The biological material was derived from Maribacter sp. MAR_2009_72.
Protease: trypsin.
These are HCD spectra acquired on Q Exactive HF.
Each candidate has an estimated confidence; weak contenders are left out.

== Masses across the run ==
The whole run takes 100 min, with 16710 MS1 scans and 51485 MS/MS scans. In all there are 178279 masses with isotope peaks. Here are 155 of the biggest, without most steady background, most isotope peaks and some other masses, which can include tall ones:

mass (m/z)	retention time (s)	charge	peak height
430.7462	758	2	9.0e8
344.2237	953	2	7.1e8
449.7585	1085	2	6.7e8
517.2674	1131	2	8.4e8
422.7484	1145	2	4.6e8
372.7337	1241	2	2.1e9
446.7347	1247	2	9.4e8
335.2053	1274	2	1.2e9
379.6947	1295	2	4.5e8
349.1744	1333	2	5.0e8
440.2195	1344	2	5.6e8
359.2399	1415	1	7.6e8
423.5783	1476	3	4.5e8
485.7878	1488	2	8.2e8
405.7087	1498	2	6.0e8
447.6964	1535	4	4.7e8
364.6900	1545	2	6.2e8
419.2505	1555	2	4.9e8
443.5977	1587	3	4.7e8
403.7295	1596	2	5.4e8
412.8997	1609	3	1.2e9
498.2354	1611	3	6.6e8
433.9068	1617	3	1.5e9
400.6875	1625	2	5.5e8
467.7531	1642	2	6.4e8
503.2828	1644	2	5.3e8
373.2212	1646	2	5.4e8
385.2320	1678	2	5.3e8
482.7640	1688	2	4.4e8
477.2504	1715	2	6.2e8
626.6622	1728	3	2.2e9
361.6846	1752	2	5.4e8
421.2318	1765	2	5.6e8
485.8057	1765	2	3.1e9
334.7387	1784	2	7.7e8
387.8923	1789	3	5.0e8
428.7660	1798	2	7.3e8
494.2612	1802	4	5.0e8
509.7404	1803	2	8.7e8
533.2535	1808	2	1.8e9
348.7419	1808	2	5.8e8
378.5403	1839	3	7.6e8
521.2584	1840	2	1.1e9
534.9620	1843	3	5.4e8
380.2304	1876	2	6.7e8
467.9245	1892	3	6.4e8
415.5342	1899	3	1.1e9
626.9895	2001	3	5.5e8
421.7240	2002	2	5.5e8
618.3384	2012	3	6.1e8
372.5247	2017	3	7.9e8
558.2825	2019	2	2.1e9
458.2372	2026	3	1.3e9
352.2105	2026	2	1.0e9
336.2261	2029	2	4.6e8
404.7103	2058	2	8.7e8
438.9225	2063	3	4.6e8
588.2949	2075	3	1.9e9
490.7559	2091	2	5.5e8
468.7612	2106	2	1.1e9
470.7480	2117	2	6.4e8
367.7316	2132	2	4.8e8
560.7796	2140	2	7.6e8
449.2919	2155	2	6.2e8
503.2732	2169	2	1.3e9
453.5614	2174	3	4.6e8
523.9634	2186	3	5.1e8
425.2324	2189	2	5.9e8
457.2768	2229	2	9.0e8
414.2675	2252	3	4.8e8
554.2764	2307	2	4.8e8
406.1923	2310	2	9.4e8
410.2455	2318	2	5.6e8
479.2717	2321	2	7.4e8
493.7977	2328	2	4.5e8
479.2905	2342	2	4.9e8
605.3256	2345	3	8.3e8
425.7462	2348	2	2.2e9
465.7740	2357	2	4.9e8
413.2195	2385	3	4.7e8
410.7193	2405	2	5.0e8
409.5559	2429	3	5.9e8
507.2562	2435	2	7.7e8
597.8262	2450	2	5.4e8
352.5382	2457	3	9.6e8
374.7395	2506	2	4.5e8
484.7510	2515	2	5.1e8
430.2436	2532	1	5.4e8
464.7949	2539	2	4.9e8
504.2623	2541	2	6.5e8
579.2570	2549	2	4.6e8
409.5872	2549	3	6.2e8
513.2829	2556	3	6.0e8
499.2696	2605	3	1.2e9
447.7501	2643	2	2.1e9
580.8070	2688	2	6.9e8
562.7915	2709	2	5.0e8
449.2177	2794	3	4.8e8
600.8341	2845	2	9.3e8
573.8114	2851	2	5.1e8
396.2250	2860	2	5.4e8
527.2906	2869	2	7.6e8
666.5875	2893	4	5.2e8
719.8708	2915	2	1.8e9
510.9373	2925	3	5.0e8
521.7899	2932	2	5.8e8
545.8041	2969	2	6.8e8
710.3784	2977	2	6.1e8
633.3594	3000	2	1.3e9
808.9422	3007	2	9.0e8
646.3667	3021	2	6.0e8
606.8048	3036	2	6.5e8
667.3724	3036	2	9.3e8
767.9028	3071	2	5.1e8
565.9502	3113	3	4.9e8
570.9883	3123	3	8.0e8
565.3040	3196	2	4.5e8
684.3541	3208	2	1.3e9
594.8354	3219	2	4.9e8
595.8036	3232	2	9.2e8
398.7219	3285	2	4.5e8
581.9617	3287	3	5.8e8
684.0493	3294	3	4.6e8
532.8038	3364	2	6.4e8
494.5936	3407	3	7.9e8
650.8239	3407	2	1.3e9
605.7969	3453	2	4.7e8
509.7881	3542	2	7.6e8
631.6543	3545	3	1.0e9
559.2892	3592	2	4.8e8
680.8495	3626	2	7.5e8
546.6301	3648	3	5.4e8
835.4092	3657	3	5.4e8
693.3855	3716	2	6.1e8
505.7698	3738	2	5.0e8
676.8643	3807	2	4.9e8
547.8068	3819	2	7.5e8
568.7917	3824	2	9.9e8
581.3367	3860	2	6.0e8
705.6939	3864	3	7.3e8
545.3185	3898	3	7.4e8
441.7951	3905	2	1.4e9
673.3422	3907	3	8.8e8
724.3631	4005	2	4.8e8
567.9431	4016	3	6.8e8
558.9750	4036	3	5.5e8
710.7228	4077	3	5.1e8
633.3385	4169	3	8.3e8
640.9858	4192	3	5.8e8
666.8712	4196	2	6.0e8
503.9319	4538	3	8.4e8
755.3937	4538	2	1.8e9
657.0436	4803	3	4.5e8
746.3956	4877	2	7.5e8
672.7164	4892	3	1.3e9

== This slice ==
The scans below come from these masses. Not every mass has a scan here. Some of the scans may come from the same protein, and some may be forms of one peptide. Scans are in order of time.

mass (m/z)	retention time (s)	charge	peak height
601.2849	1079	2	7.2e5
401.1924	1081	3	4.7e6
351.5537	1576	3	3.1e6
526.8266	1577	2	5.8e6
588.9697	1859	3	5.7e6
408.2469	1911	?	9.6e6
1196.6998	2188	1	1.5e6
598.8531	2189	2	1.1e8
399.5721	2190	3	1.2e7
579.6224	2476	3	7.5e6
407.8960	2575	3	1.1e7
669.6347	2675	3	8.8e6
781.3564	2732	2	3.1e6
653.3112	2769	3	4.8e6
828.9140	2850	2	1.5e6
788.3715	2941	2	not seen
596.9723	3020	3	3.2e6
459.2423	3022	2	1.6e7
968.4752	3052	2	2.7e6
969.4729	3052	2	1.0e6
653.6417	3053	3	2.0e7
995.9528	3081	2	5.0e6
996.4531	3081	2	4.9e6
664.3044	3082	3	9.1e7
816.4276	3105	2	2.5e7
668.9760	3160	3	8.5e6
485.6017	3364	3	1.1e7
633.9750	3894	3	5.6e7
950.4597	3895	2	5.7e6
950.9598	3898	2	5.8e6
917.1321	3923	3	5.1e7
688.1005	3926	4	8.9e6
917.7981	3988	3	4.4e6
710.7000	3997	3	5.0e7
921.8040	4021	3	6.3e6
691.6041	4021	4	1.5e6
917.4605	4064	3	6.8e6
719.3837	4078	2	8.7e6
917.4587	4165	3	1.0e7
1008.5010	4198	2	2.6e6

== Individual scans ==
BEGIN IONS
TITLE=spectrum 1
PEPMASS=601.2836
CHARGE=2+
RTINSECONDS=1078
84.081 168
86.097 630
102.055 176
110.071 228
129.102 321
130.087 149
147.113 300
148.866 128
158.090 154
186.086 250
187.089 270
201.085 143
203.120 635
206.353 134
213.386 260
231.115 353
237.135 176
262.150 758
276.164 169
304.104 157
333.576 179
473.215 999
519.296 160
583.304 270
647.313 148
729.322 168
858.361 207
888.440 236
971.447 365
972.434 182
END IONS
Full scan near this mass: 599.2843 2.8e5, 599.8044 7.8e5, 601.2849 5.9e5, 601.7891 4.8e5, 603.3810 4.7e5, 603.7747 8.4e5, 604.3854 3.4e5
Rank 1: MVIENHTDSR
Match confidence: very likely
Alternative assignments: none in contention
Ion assignments: y2 at 262.150, y6 at 729.322, y7 at 858.361, y8 at 971.447, b2 at 231.115, y1-17 at 158.090, a2 at 203.120, immonium L/I at 86.097, immonium E at 102.055, immonium H at 110.071

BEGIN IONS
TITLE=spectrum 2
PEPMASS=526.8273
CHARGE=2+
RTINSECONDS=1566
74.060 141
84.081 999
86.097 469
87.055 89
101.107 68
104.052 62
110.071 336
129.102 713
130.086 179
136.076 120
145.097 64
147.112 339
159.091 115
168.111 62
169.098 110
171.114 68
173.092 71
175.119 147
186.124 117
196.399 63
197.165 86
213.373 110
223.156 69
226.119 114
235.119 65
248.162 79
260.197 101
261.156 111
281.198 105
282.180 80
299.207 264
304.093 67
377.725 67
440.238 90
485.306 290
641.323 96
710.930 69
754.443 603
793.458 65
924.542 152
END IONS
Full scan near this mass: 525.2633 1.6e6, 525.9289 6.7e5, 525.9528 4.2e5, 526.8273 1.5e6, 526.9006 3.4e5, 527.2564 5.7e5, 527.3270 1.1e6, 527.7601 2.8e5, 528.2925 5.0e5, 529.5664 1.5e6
Rank 1: KGLPTAPQLK
Match confidence: near certain
Alternative assignments: none in contention
Ion assignments: y1 at 147.112, y2 at 260.197, y4 at 485.306, y7 at 754.443, y7^2 at 377.725, y9 at 924.542, b2 at 186.124, b3 at 299.207, b8 at 793.458, y1-18 at 129.102, y1-17 at 130.086, b2-18 at 168.111, b2-17 at 169.098, b3-18 at 281.198, b3-17 at 282.180, a1 at 101.107, int TA-28 at 145.097, int GL at 171.114, int TA at 173.092, int PQ at 226.119, immonium T at 74.060, immonium K-17 at 84.081, immonium L/I at 86.097

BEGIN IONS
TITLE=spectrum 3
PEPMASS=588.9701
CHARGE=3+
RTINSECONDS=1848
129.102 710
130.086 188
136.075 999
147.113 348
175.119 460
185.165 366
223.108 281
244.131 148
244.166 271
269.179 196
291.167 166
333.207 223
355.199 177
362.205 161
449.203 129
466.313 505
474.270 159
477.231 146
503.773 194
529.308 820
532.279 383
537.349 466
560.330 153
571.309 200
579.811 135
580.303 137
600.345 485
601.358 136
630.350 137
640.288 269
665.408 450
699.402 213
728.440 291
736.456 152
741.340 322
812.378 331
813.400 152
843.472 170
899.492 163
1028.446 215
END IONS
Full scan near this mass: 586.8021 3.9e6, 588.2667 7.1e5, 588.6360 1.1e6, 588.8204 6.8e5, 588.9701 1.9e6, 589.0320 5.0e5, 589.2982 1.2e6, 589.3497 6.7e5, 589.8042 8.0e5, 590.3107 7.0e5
Rank 1: RVPLAQASEATYDASGK selected as M+1
Match confidence: near certain
Alternative assignments: none in contention
Ion assignments: y1 at 147.113, y3 at 291.167, y4 at 362.205, y5 at 477.231, y6 at 640.288, y7 at 741.340, y8 at 812.378, y10 at 1028.446, b4 at 466.313, b5 at 537.349, b5^2 at 269.179, b6 at 665.408, b6^2 at 333.207, y1-18 at 129.102, y1-17 at 130.086, b10-17^2 at 503.773, immonium Y at 136.075

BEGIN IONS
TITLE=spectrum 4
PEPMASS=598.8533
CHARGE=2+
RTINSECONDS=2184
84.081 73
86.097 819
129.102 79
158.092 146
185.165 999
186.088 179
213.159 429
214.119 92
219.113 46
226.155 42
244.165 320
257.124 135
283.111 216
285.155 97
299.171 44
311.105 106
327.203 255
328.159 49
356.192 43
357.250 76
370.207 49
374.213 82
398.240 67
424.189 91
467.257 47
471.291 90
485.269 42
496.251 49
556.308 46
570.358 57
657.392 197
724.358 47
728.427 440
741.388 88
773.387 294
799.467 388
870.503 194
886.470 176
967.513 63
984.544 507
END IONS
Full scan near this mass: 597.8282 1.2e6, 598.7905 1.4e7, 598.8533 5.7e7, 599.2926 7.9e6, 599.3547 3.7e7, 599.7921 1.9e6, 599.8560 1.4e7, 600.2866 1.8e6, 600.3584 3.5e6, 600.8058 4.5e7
Rank 1: IVNAAASVNLPK
Match confidence: near certain
Alternative assignments: none in contention
Ion assignments: y2 at 244.165, y3 at 357.250, y4 at 471.291, y5 at 570.358, y6 at 657.392, y7 at 728.427, y8 at 799.467, y9 at 870.503, y10 at 984.544, b2 at 213.159, b3 at 327.203, b4 at 398.240, y1-18 at 129.102, y2-18 at 226.155, y10-17 at 967.513, a2 at 185.165, int NA-28 at 158.092, int NA at 186.088, int VN at 214.119, int NAA at 257.124, int VNA at 285.155, int NAAA at 328.159, int VNAA at 356.192, immonium K-17 at 84.081, immonium L/I at 86.097

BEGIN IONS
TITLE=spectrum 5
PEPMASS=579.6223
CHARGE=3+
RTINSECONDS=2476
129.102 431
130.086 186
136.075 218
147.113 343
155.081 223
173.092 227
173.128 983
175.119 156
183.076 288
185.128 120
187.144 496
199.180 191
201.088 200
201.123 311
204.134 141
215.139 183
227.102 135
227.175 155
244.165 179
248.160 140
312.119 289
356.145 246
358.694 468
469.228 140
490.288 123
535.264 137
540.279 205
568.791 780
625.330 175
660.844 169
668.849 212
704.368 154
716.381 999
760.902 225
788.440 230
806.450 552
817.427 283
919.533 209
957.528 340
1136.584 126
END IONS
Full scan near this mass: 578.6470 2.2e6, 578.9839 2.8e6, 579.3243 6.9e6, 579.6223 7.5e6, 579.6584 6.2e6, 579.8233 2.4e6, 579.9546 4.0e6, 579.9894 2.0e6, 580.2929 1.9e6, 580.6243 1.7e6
Rank 1: EAEASIGPNYKDIAMK
Match confidence: very likely
Alternative assignments: none in contention
Ion assignments: y1 at 147.113, y9^2 at 540.279, y10 at 1136.584, y10^2 at 568.791, y11^2 at 625.330, y12^2 at 668.849, y13^2 at 704.368, b2 at 201.088, y1-18 at 129.102, y1-17 at 130.086, b2-18 at 183.076, b3-18 at 312.119, a2 at 173.092, immonium Y at 136.075

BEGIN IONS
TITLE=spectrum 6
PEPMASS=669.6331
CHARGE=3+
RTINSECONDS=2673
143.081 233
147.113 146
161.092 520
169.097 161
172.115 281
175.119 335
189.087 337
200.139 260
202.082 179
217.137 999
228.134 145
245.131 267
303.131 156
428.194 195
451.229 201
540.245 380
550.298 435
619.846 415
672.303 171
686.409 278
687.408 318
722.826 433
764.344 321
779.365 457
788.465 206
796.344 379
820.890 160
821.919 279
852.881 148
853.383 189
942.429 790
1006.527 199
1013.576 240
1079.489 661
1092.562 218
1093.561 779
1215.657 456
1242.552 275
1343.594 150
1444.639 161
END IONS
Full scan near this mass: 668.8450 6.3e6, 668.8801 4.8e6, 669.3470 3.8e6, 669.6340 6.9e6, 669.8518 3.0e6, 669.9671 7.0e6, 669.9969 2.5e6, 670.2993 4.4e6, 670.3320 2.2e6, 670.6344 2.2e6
Rank 1: TSNLM[Oxidation]TTYHYNDVFER
Match confidence: near certain
Alternative assignments: none in contention
Ion assignments: y1 at 175.119, y3 at 451.229, y4 at 550.298, y6 at 779.365, y7 at 942.429, y8 at 1079.489, y8^2 at 540.245, y9 at 1242.552, y10 at 1343.594, y10^2 at 672.303, y11 at 1444.639, y11^2 at 722.826, y12^2 at 796.344, y13^2 at 852.881, b2 at 189.087, b3 at 303.131, y12-64^2 at 764.344, y13-64^2 at 820.890, a2 at 161.092, int NL-28 at 200.139, int SN at 202.082, int NL at 228.134, y13^2 M+1 at 853.383

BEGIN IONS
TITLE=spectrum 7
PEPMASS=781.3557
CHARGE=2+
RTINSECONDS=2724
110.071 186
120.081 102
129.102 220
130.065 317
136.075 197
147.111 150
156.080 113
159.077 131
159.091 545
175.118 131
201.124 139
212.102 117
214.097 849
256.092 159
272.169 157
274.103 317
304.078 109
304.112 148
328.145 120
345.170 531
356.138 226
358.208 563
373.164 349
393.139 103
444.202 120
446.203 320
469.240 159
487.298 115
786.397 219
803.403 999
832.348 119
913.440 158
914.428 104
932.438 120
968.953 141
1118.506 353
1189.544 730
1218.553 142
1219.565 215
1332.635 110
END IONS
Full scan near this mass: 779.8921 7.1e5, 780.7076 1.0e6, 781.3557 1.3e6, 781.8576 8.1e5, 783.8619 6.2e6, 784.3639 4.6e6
Rank 1: WWAGEEPGYQPNK
Match confidence: near certain
Alternative assignments: none in contention
Ion assignments: y1 at 147.111, y3 at 358.208, y7 at 803.403, y8 at 932.438, y10 at 1118.506, y11 at 1189.544, b2 at 373.164, b3 at 444.202, y1-18 at 129.102, y4-17 at 469.240, y8-18 at 914.428, a2 at 345.170, int PN at 212.102, int PGYQ at 446.203, immonium Y at 136.075, immonium W at 159.091

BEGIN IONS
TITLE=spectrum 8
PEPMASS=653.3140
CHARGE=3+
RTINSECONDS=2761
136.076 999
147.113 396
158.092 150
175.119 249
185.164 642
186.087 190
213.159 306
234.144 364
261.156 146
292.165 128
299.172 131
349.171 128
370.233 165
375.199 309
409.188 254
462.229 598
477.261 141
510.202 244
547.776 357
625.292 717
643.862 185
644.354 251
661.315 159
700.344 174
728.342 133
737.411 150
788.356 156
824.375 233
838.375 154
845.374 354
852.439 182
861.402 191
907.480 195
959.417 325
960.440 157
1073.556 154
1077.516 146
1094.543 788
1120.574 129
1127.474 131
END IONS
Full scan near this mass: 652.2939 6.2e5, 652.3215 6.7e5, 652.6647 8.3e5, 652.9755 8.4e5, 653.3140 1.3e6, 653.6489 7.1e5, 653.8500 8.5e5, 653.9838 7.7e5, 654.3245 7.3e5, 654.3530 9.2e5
Rank 1: YKNFFINANGYYSGGNK selected as M+1
Match confidence: near certain
Alternative assignments: none in contention
Ion assignments: y1 at 147.113, y2 at 261.156, y4 at 375.199, y5 at 462.229, y6 at 625.292, y7 at 788.356, y8 at 845.374, y9 at 959.417, b2 at 292.165, b5 at 700.344, y11-17 at 1127.474, y15-18^2 at 824.375, b9-18 at 1094.543, b9-18^2 at 547.776, int NA-28 at 158.092, int NA at 186.087, int INA at 299.172, int NFF at 409.188, immonium Y at 136.076

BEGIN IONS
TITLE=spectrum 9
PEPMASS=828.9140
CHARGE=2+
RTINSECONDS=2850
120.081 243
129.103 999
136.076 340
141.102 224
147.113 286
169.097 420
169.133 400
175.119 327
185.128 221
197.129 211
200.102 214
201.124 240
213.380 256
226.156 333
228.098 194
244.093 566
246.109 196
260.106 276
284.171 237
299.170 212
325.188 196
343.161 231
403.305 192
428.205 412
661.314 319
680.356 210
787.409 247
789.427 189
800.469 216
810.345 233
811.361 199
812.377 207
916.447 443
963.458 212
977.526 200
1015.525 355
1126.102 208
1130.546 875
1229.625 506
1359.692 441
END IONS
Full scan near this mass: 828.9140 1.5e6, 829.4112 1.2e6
Rank 1: LANEVDVEFNELHK
Match confidence: near certain
Alternative assignments: none in contention
Ion assignments: y1 at 147.113, y2 at 284.171, y6 at 787.409, y7 at 916.447, y8 at 1015.525, y9 at 1130.546, y10 at 1229.625, b2 at 185.128, b3 at 299.170, y1-18 at 129.103, int NEV at 343.161, immonium F at 120.081

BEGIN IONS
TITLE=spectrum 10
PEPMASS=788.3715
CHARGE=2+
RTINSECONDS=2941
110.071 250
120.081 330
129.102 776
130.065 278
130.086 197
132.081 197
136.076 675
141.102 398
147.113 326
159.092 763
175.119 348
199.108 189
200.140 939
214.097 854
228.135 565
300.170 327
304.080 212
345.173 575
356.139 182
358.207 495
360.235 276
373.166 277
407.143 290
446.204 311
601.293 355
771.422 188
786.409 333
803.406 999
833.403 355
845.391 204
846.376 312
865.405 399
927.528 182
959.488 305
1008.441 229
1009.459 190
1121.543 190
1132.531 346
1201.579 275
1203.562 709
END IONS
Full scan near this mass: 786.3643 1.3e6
Rank 1: WWAGE[Methyl]EPGYQPNK
Match confidence: long shot
Alternative assignments: WWAGEE[Methyl]PGYQPNK [long shot]
The doubt is over which residue is modified.
Ion assignments for the leading candidate: y1 at 147.113, y3 at 358.207, y7 at 803.406, y10 at 1132.531, y11 at 1203.562, b2 at 373.166, y1-18 at 129.102, y1-17 at 130.086, a2 at 345.173, int PGYQ at 446.204, immonium Y at 136.076, immonium W at 159.092

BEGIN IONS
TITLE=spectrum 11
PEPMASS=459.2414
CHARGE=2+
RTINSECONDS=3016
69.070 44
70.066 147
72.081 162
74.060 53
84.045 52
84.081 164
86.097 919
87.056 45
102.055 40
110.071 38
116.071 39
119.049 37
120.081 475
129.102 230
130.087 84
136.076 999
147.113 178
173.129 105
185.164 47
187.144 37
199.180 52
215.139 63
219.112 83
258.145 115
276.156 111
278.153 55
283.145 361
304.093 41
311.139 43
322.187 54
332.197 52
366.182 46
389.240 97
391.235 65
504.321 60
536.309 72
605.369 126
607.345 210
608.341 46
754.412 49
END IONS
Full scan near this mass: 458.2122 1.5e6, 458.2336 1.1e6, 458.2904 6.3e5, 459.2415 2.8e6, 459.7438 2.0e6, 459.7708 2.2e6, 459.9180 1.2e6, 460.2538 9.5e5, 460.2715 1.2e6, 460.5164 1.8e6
Rank 1: YFAFIEK
Match confidence: near certain
Alternative assignments: none in contention
Ion assignments: y1 at 147.113, y2 at 276.156, y3 at 389.240, y4 at 536.309, y5 at 607.345, y6 at 754.412, b2 at 311.139, y1-18 at 129.102, y1-17 at 130.087, y2-18 at 258.145, a2 at 283.145, int FA at 219.112, int AFI at 332.197, int FAF at 366.182, immonium E-18 at 84.045, immonium K-17 at 84.081, immonium L/I at 86.097, immonium E at 102.055, immonium F at 120.081, immonium Y at 136.076

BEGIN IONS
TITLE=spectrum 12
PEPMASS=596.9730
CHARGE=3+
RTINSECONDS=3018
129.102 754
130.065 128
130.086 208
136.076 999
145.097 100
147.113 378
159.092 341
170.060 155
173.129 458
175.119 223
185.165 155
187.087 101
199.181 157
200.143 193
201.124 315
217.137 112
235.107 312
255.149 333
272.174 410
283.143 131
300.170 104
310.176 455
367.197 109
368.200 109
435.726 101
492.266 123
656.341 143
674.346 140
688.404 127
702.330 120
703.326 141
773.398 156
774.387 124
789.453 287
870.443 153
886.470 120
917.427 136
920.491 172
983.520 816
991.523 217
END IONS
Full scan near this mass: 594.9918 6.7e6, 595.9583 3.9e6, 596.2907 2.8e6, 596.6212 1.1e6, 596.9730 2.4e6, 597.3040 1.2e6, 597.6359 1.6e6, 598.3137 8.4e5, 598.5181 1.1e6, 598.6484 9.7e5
Rank 1: WLTANGYPGYLKDYK
Match confidence: very likely
Alternative assignments: none in contention
Ion assignments: y1 at 147.113, y2 at 310.176, y7 at 886.470, y8 at 983.520, y8^2 at 492.266, b2 at 300.170, y1-18 at 129.102, y1-17 at 130.086, b12-17^2 at 674.346, a2 at 272.174, immonium Y at 136.076, immonium W at 159.092

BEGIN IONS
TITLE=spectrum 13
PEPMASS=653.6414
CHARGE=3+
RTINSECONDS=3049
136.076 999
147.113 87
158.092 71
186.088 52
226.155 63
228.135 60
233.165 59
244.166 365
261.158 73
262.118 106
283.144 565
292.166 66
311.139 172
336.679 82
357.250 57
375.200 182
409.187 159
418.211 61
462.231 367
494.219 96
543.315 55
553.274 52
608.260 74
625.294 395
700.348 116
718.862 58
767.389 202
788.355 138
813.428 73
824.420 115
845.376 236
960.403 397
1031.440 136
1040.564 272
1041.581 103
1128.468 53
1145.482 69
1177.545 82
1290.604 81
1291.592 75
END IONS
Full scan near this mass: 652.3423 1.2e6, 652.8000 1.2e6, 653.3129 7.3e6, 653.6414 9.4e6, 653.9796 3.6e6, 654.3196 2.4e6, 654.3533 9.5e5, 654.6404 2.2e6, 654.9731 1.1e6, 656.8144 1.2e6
Rank 1: YKNFFINAN[Deamidated]GYYSGGNK selected as M+1
Match confidence: very likely
Alternative assignments: none in contention
Ion assignments: y1 at 147.113, y2 at 261.158, y4 at 375.200, y5 at 462.231, y6 at 625.294, y7 at 788.355, y8 at 845.376, y9 at 960.403, y10 at 1031.440, y11 at 1145.482, b2 at 292.166, b4 at 553.274, b5 at 700.348, b6 at 813.428, y6-17 at 608.260, y11-17 at 1128.468, int NA-28 at 158.092, int NA at 186.088, int IN at 228.135, int NF at 262.118, int NFF at 409.187, immonium Y at 136.076

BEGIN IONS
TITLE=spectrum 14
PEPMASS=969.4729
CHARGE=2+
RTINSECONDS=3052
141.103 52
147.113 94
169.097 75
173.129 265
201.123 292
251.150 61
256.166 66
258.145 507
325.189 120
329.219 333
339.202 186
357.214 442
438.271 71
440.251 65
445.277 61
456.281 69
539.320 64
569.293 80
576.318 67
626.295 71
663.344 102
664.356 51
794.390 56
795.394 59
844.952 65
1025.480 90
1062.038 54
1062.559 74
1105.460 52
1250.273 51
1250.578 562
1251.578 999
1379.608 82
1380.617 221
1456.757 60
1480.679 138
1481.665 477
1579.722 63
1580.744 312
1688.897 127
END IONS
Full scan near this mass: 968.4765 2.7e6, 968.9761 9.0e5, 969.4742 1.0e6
Rank 1: SIGVVTEPETEMSMQAVK selected as M+2
Match confidence: near certain
Alternative assignments: none in contention
Ion assignments: y1 at 147.113, y4 at 445.277, y5 at 576.318, y6 at 663.344, y7 at 794.390, y11 at 1250.578, y12 at 1379.608, y13 at 1480.679, y14 at 1579.722, b2 at 201.123, b3 at 258.145, b4 at 357.214, b5 at 456.281, b4-18 at 339.202, b5-18 at 438.271, b6-18 at 539.320, a2 at 173.129, a4 at 329.219, int GVV at 256.166, y7 M+1 at 795.394, y11 M+1 at 1251.578, y12 M+1 at 1380.617

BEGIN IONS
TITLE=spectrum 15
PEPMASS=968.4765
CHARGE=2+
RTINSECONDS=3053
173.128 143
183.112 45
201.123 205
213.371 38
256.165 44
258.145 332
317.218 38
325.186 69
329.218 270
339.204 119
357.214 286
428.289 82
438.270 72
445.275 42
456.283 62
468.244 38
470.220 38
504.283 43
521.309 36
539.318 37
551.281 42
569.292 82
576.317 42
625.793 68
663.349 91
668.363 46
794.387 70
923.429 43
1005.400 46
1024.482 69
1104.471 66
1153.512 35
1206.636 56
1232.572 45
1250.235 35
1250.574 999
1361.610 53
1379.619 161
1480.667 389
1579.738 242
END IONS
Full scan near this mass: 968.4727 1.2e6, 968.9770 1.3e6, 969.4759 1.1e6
Rank 1: SIGVVTEPETEMSMQAVK
Match confidence: near certain
Alternative assignments: none in contention
Ion assignments: y3 at 317.218, y4 at 445.275, y5 at 576.317, y6 at 663.349, y7 at 794.387, y8 at 923.429, y9 at 1024.482, y10 at 1153.512, y11 at 1250.574, y11^2 at 625.793, y12 at 1379.619, y13 at 1480.667, y14 at 1579.738, b2 at 201.123, b3 at 258.145, b4 at 357.214, b5 at 456.283, y11-18 at 1232.572, y12-18 at 1361.610, b2-18 at 183.112, b4-18 at 339.204, b5-18 at 438.270, b6-18 at 539.318, b7-18 at 668.363, a2 at 173.128, a4 at 329.218, a5 at 428.289, int GVV at 256.165

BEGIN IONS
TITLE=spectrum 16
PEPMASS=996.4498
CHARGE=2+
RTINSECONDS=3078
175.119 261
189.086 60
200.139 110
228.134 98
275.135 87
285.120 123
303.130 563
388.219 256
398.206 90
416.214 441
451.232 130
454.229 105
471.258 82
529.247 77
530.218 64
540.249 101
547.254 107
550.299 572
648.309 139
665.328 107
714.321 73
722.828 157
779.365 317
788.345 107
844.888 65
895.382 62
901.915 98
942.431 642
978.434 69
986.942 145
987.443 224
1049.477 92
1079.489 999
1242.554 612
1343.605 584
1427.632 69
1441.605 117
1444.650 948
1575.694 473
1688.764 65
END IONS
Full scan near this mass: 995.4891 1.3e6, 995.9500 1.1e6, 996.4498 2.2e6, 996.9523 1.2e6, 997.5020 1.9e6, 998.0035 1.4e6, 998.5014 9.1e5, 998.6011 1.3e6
Rank 1: TSNLMTTYHYNDVFER selected as M+1
Match confidence: near certain
Alternative assignments: none in contention
Ion assignments: y1 at 175.119, y3 at 451.232, y4 at 550.299, y5 at 665.328, y6 at 779.365, y7 at 942.431, y8 at 1079.489, y8^2 at 540.249, y9 at 1242.554, y10 at 1343.605, y11 at 1444.650, y11^2 at 722.828, y12 at 1575.694, y12^2 at 788.345, y13 at 1688.764, y13^2 at 844.888, y14^2 at 901.915, b2 at 189.086, b3 at 303.130, b4 at 416.214, b5 at 547.254, b6 at 648.309, b9 at 1049.477, b12 at 1441.605, y11-17 at 1427.632, y11-17^2 at 714.321, b3-18 at 285.120, b4-18 at 398.206, b5-18 at 529.247, b8-17 at 895.382, a3 at 275.135, a4 at 388.219, precursor-18^2 at 986.942, precursor-17^2 at 987.443, int NL-28 at 200.139, int NL at 228.134

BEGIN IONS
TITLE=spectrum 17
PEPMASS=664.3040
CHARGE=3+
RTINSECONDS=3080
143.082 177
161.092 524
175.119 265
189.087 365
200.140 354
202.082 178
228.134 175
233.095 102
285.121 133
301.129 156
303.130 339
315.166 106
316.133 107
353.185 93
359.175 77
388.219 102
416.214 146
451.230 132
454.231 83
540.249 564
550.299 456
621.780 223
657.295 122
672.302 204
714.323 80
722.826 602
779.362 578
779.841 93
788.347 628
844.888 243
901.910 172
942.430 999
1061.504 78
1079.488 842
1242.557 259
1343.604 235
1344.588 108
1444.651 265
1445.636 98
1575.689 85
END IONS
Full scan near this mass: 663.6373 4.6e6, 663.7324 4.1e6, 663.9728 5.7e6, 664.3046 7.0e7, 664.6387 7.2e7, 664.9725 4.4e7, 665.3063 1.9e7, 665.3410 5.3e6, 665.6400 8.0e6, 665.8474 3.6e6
Against scan 6, the neutral mass is about 15.99 Da lighter. Recurring here: scan 6's y7, y8, y8^2, y9, y10, y10^2, y11 and y11^2. Shifted by that mass, divided by the ion's charge: scan 6's y12^2 to 788.347, y13^2 to 844.888.
Rank 1: TSNLMTTYHYNDVFER
Match confidence: near certain
Alternative assignments: none in contention
Ion assignments: y1 at 175.119, y3 at 451.230, y4 at 550.299, y6 at 779.362, y7 at 942.430, y8 at 1079.488, y8^2 at 540.249, y9 at 1242.557, y9^2 at 621.780, y10 at 1343.604, y10^2 at 672.302, y11 at 1444.651, y11^2 at 722.826, y12 at 1575.689, y12^2 at 788.347, y13^2 at 844.888, y14^2 at 901.910, b2 at 189.087, b3 at 303.130, b4 at 416.214, y11-17^2 at 714.323, y12-17^2 at 779.841, b3-18 at 285.121, a2 at 161.092, a4 at 388.219, int NL-28 at 200.140, int SN at 202.082, int NL at 228.134, int MT at 233.095, int YH at 301.129, int SNL at 315.166, int NLM at 359.175

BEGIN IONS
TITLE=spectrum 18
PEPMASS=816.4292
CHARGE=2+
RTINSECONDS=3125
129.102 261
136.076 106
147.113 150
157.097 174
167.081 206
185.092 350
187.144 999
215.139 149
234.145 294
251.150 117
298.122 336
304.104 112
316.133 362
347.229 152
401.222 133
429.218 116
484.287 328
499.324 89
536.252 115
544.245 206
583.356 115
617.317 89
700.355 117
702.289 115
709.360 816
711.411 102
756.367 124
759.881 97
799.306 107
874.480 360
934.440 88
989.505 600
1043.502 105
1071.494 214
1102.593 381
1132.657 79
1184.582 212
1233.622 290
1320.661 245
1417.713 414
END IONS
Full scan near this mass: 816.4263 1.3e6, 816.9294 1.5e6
Rank 1: TIPSMLDYQVHISK
Match confidence: near certain
Alternative assignments: none in contention
Ion assignments: y1 at 147.113, y2 at 234.145, y3 at 347.229, y4 at 484.287, y5 at 583.356, y6 at 711.411, y7 at 874.480, y8 at 989.505, y9 at 1102.593, y10 at 1233.622, y10^2 at 617.317, y11 at 1320.661, y12 at 1417.713, y12^2 at 709.360, b2 at 215.139, y1-18 at 129.102, y12-18^2 at 700.355, a2 at 187.144, int PS-28 at 157.097, int PS-18 at 167.081, int PS at 185.092, int HI at 251.150, int PSM-18 at 298.122, int PSM at 316.133, int IPSM at 429.218, int PSMLD at 544.245, immonium Y at 136.076

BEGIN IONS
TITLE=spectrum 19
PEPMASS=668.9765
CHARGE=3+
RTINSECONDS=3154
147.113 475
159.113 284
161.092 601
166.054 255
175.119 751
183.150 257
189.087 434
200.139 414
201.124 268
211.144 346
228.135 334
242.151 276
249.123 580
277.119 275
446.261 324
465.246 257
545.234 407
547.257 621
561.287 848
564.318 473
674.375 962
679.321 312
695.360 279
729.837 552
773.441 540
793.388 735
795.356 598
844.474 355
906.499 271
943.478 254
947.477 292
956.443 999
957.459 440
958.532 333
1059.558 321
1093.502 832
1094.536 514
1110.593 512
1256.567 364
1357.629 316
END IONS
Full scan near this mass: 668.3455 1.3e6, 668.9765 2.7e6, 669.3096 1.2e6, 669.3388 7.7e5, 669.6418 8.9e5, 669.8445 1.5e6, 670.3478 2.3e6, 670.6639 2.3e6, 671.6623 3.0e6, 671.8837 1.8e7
Relative to scan 17, this peptide measures about 14.02 Da heavier. The peaks in common include scan 17's b2 and y1. Moved by the same mass: that scan's y3 to 465.246, y4 to 564.318, y6 to 793.388, y7 to 956.443, y8 to 1093.502.
Rank 1: TSNLMTTYHYNDVFE[Methyl]R
Match confidence: very likely
Alternative assignments: none in contention
Ion assignments: y1 at 175.119, y3 at 465.246, y4 at 564.318, y6 at 793.388, y7 at 956.443, y8 at 1093.502, y9 at 1256.567, y10 at 1357.629, y10^2 at 679.321, y11^2 at 729.837, y12^2 at 795.356, b2 at 189.087, b5 at 547.257, a2 at 161.092, int NL-28 at 200.139, int NL at 228.135

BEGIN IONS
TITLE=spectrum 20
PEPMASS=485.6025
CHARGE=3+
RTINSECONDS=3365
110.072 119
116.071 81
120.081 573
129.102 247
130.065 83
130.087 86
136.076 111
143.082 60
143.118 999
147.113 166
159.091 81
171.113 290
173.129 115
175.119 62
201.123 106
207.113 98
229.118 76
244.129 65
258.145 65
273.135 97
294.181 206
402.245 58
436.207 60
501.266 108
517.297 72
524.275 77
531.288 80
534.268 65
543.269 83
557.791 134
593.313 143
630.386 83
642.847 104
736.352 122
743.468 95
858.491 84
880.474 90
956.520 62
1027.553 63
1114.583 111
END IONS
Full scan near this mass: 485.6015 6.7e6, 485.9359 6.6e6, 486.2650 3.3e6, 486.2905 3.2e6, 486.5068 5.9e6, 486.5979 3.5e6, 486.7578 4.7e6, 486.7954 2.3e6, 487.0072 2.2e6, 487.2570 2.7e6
Rank 1: GIVASFDKITEFK
Match confidence: near certain
Alternative assignments: none in contention
Ion assignments: y1 at 147.113, y2 at 294.181, y4 at 524.275, y7 at 880.474, y8 at 1027.553, y9 at 1114.583, y9^2 at 557.791, y10^2 at 593.313, y11^2 at 642.847, b2 at 171.113, y1-18 at 129.102, y1-17 at 130.087, a2 at 143.118, int DK at 244.129, int VAS at 258.145, immonium F at 120.081

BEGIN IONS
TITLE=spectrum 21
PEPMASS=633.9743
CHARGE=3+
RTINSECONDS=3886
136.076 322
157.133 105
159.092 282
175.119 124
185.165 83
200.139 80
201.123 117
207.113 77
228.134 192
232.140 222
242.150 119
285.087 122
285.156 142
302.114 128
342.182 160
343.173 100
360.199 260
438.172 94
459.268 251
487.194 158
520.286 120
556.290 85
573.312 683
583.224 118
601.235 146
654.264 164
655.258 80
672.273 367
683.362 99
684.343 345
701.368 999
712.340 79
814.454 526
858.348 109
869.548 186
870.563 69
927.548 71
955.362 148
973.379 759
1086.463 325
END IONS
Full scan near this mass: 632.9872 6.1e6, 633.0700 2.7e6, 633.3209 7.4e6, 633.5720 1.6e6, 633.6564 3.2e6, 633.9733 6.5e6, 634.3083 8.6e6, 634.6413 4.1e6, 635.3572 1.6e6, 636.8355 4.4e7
Rank 1: EGHNYAWDILQNVQGR
Match confidence: near certain
Alternative assignments: none in contention
Ion assignments: y1 at 175.119, y2 at 232.140, y3 at 360.199, y4 at 459.268, y5 at 573.312, y6 at 701.368, y7 at 814.454, b4 at 438.172, b5 at 601.235, b6 at 672.273, b7 at 858.348, b8 at 973.379, b8^2 at 487.194, b9 at 1086.463, y3-17 at 343.173, y6-17 at 684.343, b5-18 at 583.224, b6-18 at 654.264, b8-18 at 955.362, int VQ-28 at 200.139, int VQ at 228.134, int LQ at 242.150, int VQG at 285.156, int WD at 302.114, immonium Y at 136.076, immonium W at 159.092

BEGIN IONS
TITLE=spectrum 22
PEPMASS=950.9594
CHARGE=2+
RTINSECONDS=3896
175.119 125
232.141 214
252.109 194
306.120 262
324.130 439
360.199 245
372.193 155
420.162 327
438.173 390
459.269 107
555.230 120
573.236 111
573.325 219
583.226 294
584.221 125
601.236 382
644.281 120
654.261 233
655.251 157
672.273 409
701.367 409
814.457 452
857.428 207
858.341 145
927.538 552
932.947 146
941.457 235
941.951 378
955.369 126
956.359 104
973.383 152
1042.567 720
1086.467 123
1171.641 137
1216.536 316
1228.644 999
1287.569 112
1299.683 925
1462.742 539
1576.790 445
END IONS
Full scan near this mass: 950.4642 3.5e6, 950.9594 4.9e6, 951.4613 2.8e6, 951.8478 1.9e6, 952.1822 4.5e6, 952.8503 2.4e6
Rank 1: EGHNYAWDILQNVQGR selected as M+1
Match confidence: near certain
Alternative assignments: none in contention
Ion assignments: y1 at 175.119, y2 at 232.141, y3 at 360.199, y4 at 459.269, y6 at 701.367, y7 at 814.457, y8 at 927.538, y9 at 1042.567, y10 at 1228.644, y11 at 1299.683, y12 at 1462.742, y13 at 1576.790, y14^2 at 857.428, b3 at 324.130, b4 at 438.173, b5 at 601.236, b6 at 672.273, b8 at 973.383, b9 at 1086.467, b3-18 at 306.120, b4-18 at 420.162, b5-18 at 583.226, b6-18 at 654.261, b6-17 at 655.251, b8-18 at 955.369, b8-17 at 956.359, a6 at 644.281, precursor-18^2 at 941.457, precursor-17^2 at 941.951, int HN at 252.109

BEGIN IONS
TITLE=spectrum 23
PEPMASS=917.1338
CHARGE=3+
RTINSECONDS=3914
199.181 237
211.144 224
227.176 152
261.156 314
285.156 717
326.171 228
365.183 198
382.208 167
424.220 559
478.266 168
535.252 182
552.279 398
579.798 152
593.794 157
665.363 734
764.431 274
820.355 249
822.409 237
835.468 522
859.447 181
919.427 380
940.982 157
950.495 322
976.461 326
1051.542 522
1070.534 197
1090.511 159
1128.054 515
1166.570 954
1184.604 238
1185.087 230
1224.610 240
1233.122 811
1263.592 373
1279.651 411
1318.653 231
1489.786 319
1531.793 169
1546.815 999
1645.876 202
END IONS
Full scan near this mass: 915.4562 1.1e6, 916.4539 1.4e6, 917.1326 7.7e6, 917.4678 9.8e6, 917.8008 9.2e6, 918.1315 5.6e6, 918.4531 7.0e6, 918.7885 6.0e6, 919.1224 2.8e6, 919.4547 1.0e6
Rank 1: IGNPLDENNHVGPLIDTDAVLQYNK
Match confidence: near certain
Alternative assignments: none in contention
Ion assignments: y2 at 261.156, y3 at 424.220, y4 at 552.279, y5 at 665.363, y6 at 764.431, y7 at 835.468, y8 at 950.495, y9 at 1051.542, y10 at 1166.570, y11 at 1279.651, y13 at 1489.786, y14 at 1546.815, y15 at 1645.876, y19^2 at 1070.534, y20^2 at 1128.054, y21^2 at 1184.604, y22^2 at 1233.122, y24^2 at 1318.653, b3 at 285.156, b4 at 382.208, y4-17 at 535.252, y22-17^2 at 1224.610, b4-17 at 365.183, b5-17 at 478.266, int LI-28 at 199.181, int PL at 211.144, int LI at 227.176, int PLD at 326.171

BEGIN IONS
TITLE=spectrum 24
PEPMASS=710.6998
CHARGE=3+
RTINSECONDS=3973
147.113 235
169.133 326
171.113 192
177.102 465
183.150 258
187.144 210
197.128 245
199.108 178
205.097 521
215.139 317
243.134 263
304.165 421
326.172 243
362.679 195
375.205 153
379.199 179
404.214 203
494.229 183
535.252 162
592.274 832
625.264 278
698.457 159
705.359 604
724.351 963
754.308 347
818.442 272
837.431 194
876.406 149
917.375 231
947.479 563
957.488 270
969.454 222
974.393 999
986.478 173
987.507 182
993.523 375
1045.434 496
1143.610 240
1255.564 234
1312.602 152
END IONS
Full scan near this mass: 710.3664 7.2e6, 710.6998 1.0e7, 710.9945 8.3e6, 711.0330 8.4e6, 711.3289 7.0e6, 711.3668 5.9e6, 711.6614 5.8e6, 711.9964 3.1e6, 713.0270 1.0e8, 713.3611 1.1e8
Rank 1: TPSSDFKNFLGVIPETYSK
Match confidence: very likely
Alternative assignments: none in contention
Ion assignments: y1 at 147.113, y6 at 724.351, y6^2 at 362.679, y7 at 837.431, y9 at 993.523, b2 at 199.108, y3-18 at 379.199, y17-18^2 at 957.488, a2 at 171.113, int NFL at 375.205

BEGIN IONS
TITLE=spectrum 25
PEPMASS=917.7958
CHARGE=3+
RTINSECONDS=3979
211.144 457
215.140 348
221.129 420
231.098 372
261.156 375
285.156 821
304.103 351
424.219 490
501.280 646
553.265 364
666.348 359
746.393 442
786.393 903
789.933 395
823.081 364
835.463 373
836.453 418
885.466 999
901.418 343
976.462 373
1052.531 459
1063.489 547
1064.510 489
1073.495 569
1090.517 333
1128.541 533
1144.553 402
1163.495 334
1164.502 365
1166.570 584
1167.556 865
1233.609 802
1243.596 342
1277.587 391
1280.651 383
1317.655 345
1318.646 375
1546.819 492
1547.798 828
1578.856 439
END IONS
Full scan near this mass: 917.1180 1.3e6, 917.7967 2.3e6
Rank 1: IGNPLDENNHVGPLIDTDAVLQ[Deamidated]YNK selected as M+1
Match confidence: very likely
Alternative assignments: none in contention
Ion assignments: y2 at 261.156, y3 at 424.219, y4 at 553.265, y5 at 666.348, y7 at 836.453, y9 at 1052.531, y10 at 1167.556, y11 at 1280.651, y14 at 1547.798, y20^2 at 1128.541, y22^2 at 1233.609, b3 at 285.156

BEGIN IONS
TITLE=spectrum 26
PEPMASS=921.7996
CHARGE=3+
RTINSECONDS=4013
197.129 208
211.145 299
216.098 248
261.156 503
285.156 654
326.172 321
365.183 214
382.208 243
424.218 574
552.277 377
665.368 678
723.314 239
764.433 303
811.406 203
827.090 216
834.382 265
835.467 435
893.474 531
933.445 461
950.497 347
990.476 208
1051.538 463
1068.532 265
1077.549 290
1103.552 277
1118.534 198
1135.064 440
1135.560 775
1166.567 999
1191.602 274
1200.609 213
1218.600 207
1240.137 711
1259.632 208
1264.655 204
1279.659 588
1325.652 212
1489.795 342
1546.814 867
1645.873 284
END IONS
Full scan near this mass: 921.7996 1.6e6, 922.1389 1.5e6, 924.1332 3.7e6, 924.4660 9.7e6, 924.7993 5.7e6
Relative to scan 23, the neutral mass is about 14.00 Da heavier. Shared peaks include scan 23's y7, y8, y9, y10, y11, y13, y14 and y15. Shifted by that mass, divided by the ion's charge: that scan's y19^2 to 1077.549, y20^2 to 1135.064, y21^2 to 1191.602, y22^2 to 1240.137, y24^2 to 1325.652.
Rank 1: IGNPLDE[Methyl]NNHVGPLIDTDAVLQYNK
Match confidence: very likely
Alternative assignments: none in contention
Ion assignments: y2 at 261.156, y3 at 424.218, y4 at 552.277, y5 at 665.368, y6 at 764.433, y7 at 835.467, y8 at 950.497, y9 at 1051.538, y10 at 1166.567, y11 at 1279.659, y13 at 1489.795, y14 at 1546.814, y15 at 1645.873, y19^2 at 1077.549, y20^2 at 1135.064, y21^2 at 1191.602, y22^2 at 1240.137, y22^3 at 827.090, y24^2 at 1325.652, b3 at 285.156, b4 at 382.208, b10 at 1118.534, y19-18^2 at 1068.532, b4-17 at 365.183, int PL at 211.145, int PLD at 326.172, y20^2 M+1 at 1135.560

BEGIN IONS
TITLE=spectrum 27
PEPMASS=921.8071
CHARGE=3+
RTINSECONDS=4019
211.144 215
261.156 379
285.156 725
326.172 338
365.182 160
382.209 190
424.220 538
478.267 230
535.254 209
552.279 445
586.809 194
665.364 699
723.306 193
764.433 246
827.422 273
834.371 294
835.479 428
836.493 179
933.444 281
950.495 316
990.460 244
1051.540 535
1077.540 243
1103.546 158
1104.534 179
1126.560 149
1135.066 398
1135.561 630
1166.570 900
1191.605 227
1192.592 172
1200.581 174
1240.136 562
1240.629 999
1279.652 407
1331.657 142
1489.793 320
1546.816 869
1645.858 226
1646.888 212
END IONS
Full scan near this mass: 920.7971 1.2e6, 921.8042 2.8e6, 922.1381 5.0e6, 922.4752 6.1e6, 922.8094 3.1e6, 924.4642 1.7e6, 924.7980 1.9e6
Same precursor as scan 26 and at about the same time. Recurring here: scan 26's y10, y11, y13, y14, y19^2, y20^2, y21^2 and y22^2.
Rank 1: IGNPLDE[Methyl]NNHVGPLIDTDAVLQYNK
Match confidence: likely
Alternative assignments: none in contention
Ion assignments: y2 at 261.156, y3 at 424.220, y4 at 552.279, y5 at 665.364, y6 at 764.433, y7 at 835.479, y8 at 950.495, y9 at 1051.540, y10 at 1166.570, y11 at 1279.652, y13 at 1489.793, y14 at 1546.816, y19^2 at 1077.540, y20^2 at 1135.066, y21^2 at 1191.605, y22^2 at 1240.136, b3 at 285.156, b4 at 382.209, y4-17 at 535.254, y20-17^2 at 1126.560, b4-17 at 365.182, b5-17 at 478.267, b11-17 at 1200.581, int PL at 211.144, int PLD at 326.172, y20^2 M+1 at 1135.561, y22^2 M+1 at 1240.629

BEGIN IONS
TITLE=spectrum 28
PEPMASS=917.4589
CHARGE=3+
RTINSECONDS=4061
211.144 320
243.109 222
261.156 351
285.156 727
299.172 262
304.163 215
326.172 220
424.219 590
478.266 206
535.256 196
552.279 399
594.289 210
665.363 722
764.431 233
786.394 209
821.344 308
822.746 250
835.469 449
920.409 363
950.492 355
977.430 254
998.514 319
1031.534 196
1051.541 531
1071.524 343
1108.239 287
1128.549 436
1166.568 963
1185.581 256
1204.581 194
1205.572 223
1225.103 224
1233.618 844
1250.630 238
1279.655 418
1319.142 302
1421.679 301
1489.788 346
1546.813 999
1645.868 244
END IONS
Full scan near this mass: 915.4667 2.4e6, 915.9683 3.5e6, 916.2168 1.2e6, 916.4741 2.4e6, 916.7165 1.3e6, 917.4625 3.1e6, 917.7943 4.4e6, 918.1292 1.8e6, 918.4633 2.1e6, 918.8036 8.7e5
Against scan 23, this peptide measures about 0.98 Da heavier. The peaks in common include scan 23's y7, y8, y9, y10, y11, y13, y14 and y15. Moved by the same mass, divided by the ion's charge: scan 23's y20^2 to 1128.549, y22^2 to 1233.618, y24^2 to 1319.142.
Rank 1: IGNPLDEN[Deamidated]NHVGPLIDTDAVLQYNK
Match confidence: toss-up
Alternative assignments: IGNPLDENN[Deamidated]HVGPLIDTDAVLQYNK [toss-up]
The doubt is over which residue is modified.
Ion assignments for the leading candidate: y2 at 261.156, y3 at 424.219, y4 at 552.279, y5 at 665.363, y6 at 764.431, y7 at 835.469, y8 at 950.492, y9 at 1051.541, y10 at 1166.568, y11 at 1279.655, y13 at 1489.788, y14 at 1546.813, y15 at 1645.868, y20^2 at 1128.549, y22^2 at 1233.618, y22^3 at 822.746, y24^2 at 1319.142, b3 at 285.156, y4-17 at 535.256, y22-17^2 at 1225.103, b5-17 at 478.266, int PL at 211.144, int PLD at 326.172

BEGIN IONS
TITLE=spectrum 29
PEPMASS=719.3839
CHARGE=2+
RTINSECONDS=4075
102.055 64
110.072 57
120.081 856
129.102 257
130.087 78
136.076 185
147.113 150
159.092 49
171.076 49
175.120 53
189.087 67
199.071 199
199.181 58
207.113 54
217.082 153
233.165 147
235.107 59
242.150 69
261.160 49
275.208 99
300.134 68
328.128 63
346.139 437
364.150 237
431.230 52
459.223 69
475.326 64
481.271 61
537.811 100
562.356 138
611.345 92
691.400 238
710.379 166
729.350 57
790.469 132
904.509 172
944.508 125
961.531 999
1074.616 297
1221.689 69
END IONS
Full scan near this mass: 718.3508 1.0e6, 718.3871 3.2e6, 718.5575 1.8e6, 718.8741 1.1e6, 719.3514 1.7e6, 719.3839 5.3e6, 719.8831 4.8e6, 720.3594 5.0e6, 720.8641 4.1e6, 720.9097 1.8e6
Rank 1: ESFLGNVESSLKK
Match confidence: near certain
Alternative assignments: none in contention
Ion assignments: y1 at 147.113, y2 at 275.208, y4 at 475.326, y5 at 562.356, y6 at 691.400, y7 at 790.469, y8 at 904.509, y9 at 961.531, y9^2 at 481.271, y10 at 1074.616, y10^2 at 537.811, y11 at 1221.689, y11^2 at 611.345, b2 at 217.082, b3 at 364.150, y1-18 at 129.102, y1-17 at 130.087, y9-17 at 944.508, b2-18 at 199.071, b3-18 at 346.139, b4-18 at 459.223, b7-18 at 729.350, a1 at 102.055, a2 at 189.087, precursor-18^2 at 710.379, int SF-28 at 207.113, int FL-28 at 233.165, int SF at 235.107, int FL at 261.160, immonium F at 120.081

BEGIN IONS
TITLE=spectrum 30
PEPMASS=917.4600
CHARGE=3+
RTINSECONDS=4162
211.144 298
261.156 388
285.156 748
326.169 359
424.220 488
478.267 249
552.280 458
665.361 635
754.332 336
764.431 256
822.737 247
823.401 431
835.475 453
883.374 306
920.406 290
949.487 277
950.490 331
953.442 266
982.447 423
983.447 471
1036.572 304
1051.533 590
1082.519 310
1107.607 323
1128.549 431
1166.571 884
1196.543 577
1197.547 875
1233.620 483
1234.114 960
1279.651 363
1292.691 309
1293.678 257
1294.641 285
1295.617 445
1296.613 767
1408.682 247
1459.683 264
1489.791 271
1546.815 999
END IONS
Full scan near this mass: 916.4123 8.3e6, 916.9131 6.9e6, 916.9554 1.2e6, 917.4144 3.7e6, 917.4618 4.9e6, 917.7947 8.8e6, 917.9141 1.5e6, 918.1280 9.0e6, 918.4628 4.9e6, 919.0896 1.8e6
Compared with scan 23, this peptide measures about 0.98 Da heavier. The peaks in common include scan 23's y6, y7, y8, y9, y10, y11, y13 and y14. Moved by the same mass, divided by the ion's charge: that scan's y20^2 to 1128.549, y22^2 to 1233.620.
Rank 1: IGNPLDENN[Deamidated]HVGPLIDTDAVLQYNK
Match confidence: very likely
Alternative assignments: IGNPLDEN[Deamidated]NHVGPLIDTDAVLQYNK [long shot]
The doubt is over which residue is modified.
Ion assignments for the leading candidate: y2 at 261.156, y3 at 424.220, y4 at 552.280, y5 at 665.361, y6 at 764.431, y7 at 835.475, y8 at 950.490, y9 at 1051.533, y10 at 1166.571, y11 at 1279.651, y13 at 1489.791, y14 at 1546.815, y17^2 at 949.487, y20^2 at 1128.549, y22^2 at 1233.620, b3 at 285.156, b5-17 at 478.267, int PL at 211.144, int PLD at 326.169, y22^2 M+1 at 1234.114

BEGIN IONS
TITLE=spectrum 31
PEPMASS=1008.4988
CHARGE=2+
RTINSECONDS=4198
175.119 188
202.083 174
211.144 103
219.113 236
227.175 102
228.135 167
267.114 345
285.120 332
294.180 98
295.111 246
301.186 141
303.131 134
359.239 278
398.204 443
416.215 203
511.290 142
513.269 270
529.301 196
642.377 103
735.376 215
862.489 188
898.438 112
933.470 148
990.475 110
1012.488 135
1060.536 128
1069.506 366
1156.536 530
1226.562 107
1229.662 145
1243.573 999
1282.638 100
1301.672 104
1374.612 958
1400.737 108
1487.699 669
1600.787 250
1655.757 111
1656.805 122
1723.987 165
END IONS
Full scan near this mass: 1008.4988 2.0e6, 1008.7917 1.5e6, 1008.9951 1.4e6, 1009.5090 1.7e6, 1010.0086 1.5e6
Rank 1: NSTLLLMSSGNYGGFDLAR
Match confidence: near certain
Alternative assignments: none in contention
Ion assignments: y1 at 175.119, y3 at 359.239, y7 at 735.376, y8 at 898.438, y9 at 1012.488, y10 at 1069.506, y11 at 1156.536, y12 at 1243.573, y13 at 1374.612, y14 at 1487.699, y15 at 1600.787, b2 at 202.083, b3 at 303.131, b4 at 416.215, b5 at 529.301, b6 at 642.377, y12-17 at 1226.562, b3-18 at 285.120, b4-18 at 398.204, b5-18 at 511.290, int LL at 227.175

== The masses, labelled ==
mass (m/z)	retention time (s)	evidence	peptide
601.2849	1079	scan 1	MVIENHTDSR
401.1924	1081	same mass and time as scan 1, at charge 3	MVIENHTDSR
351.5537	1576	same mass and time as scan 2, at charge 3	KGLPTAPQLK
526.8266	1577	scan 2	KGLPTAPQLK
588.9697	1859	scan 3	RVPLAQASEATYDASGK selected as M+1
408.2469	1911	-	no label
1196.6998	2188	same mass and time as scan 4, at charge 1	IVNAAASVNLPK
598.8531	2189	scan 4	IVNAAASVNLPK
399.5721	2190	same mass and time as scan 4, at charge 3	IVNAAASVNLPK
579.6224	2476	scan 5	EAEASIGPNYKDIAMK
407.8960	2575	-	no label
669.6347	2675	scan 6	TSNLM[Oxidation]TTYHYNDVFER
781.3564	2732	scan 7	WWAGEEPGYQPNK
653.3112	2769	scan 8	YKNFFINANGYYSGGNK selected as M+1
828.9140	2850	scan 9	LANEVDVEFNELHK
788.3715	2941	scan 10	WWAGE[Methyl]EPGYQPNK (only a guess)
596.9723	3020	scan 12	WLTANGYPGYLKDYK
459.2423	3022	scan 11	YFAFIEK
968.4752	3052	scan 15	SIGVVTEPETEMSMQAVK
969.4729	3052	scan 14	SIGVVTEPETEMSMQAVK selected as M+2
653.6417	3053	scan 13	YKNFFINAN[Deamidated]GYYSGGNK selected as M+1
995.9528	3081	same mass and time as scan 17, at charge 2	TSNLMTTYHYNDVFER
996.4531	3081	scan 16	TSNLMTTYHYNDVFER selected as M+1
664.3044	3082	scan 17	TSNLMTTYHYNDVFER
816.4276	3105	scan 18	TIPSMLDYQVHISK
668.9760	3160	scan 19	TSNLMTTYHYNDVFE[Methyl]R
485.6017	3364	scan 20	GIVASFDKITEFK
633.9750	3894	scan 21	EGHNYAWDILQNVQGR
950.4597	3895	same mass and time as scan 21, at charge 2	EGHNYAWDILQNVQGR
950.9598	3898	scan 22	EGHNYAWDILQNVQGR selected as M+1
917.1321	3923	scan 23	IGNPLDENNHVGPLIDTDAVLQYNK
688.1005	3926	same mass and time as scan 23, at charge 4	IGNPLDENNHVGPLIDTDAVLQYNK
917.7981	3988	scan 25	IGNPLDENNHVGPLIDTDAVLQ[Deamidated]YNK selected as M+1
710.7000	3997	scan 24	TPSSDFKNFLGVIPETYSK
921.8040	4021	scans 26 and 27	IGNPLDE[Methyl]NNHVGPLIDTDAVLQYNK
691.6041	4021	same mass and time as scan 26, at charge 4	IGNPLDE[Methyl]NNHVGPLIDTDAVLQYNK
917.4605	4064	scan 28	IGNPLDEN[Deamidated]NHVGPLIDTDAVLQYNK (site uncertain)
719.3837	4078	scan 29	ESFLGNVESSLKK
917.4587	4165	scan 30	IGNPLDENN[Deamidated]HVGPLIDTDAVLQYNK (site uncertain)
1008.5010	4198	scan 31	NSTLLLMSSGNYGGFDLAR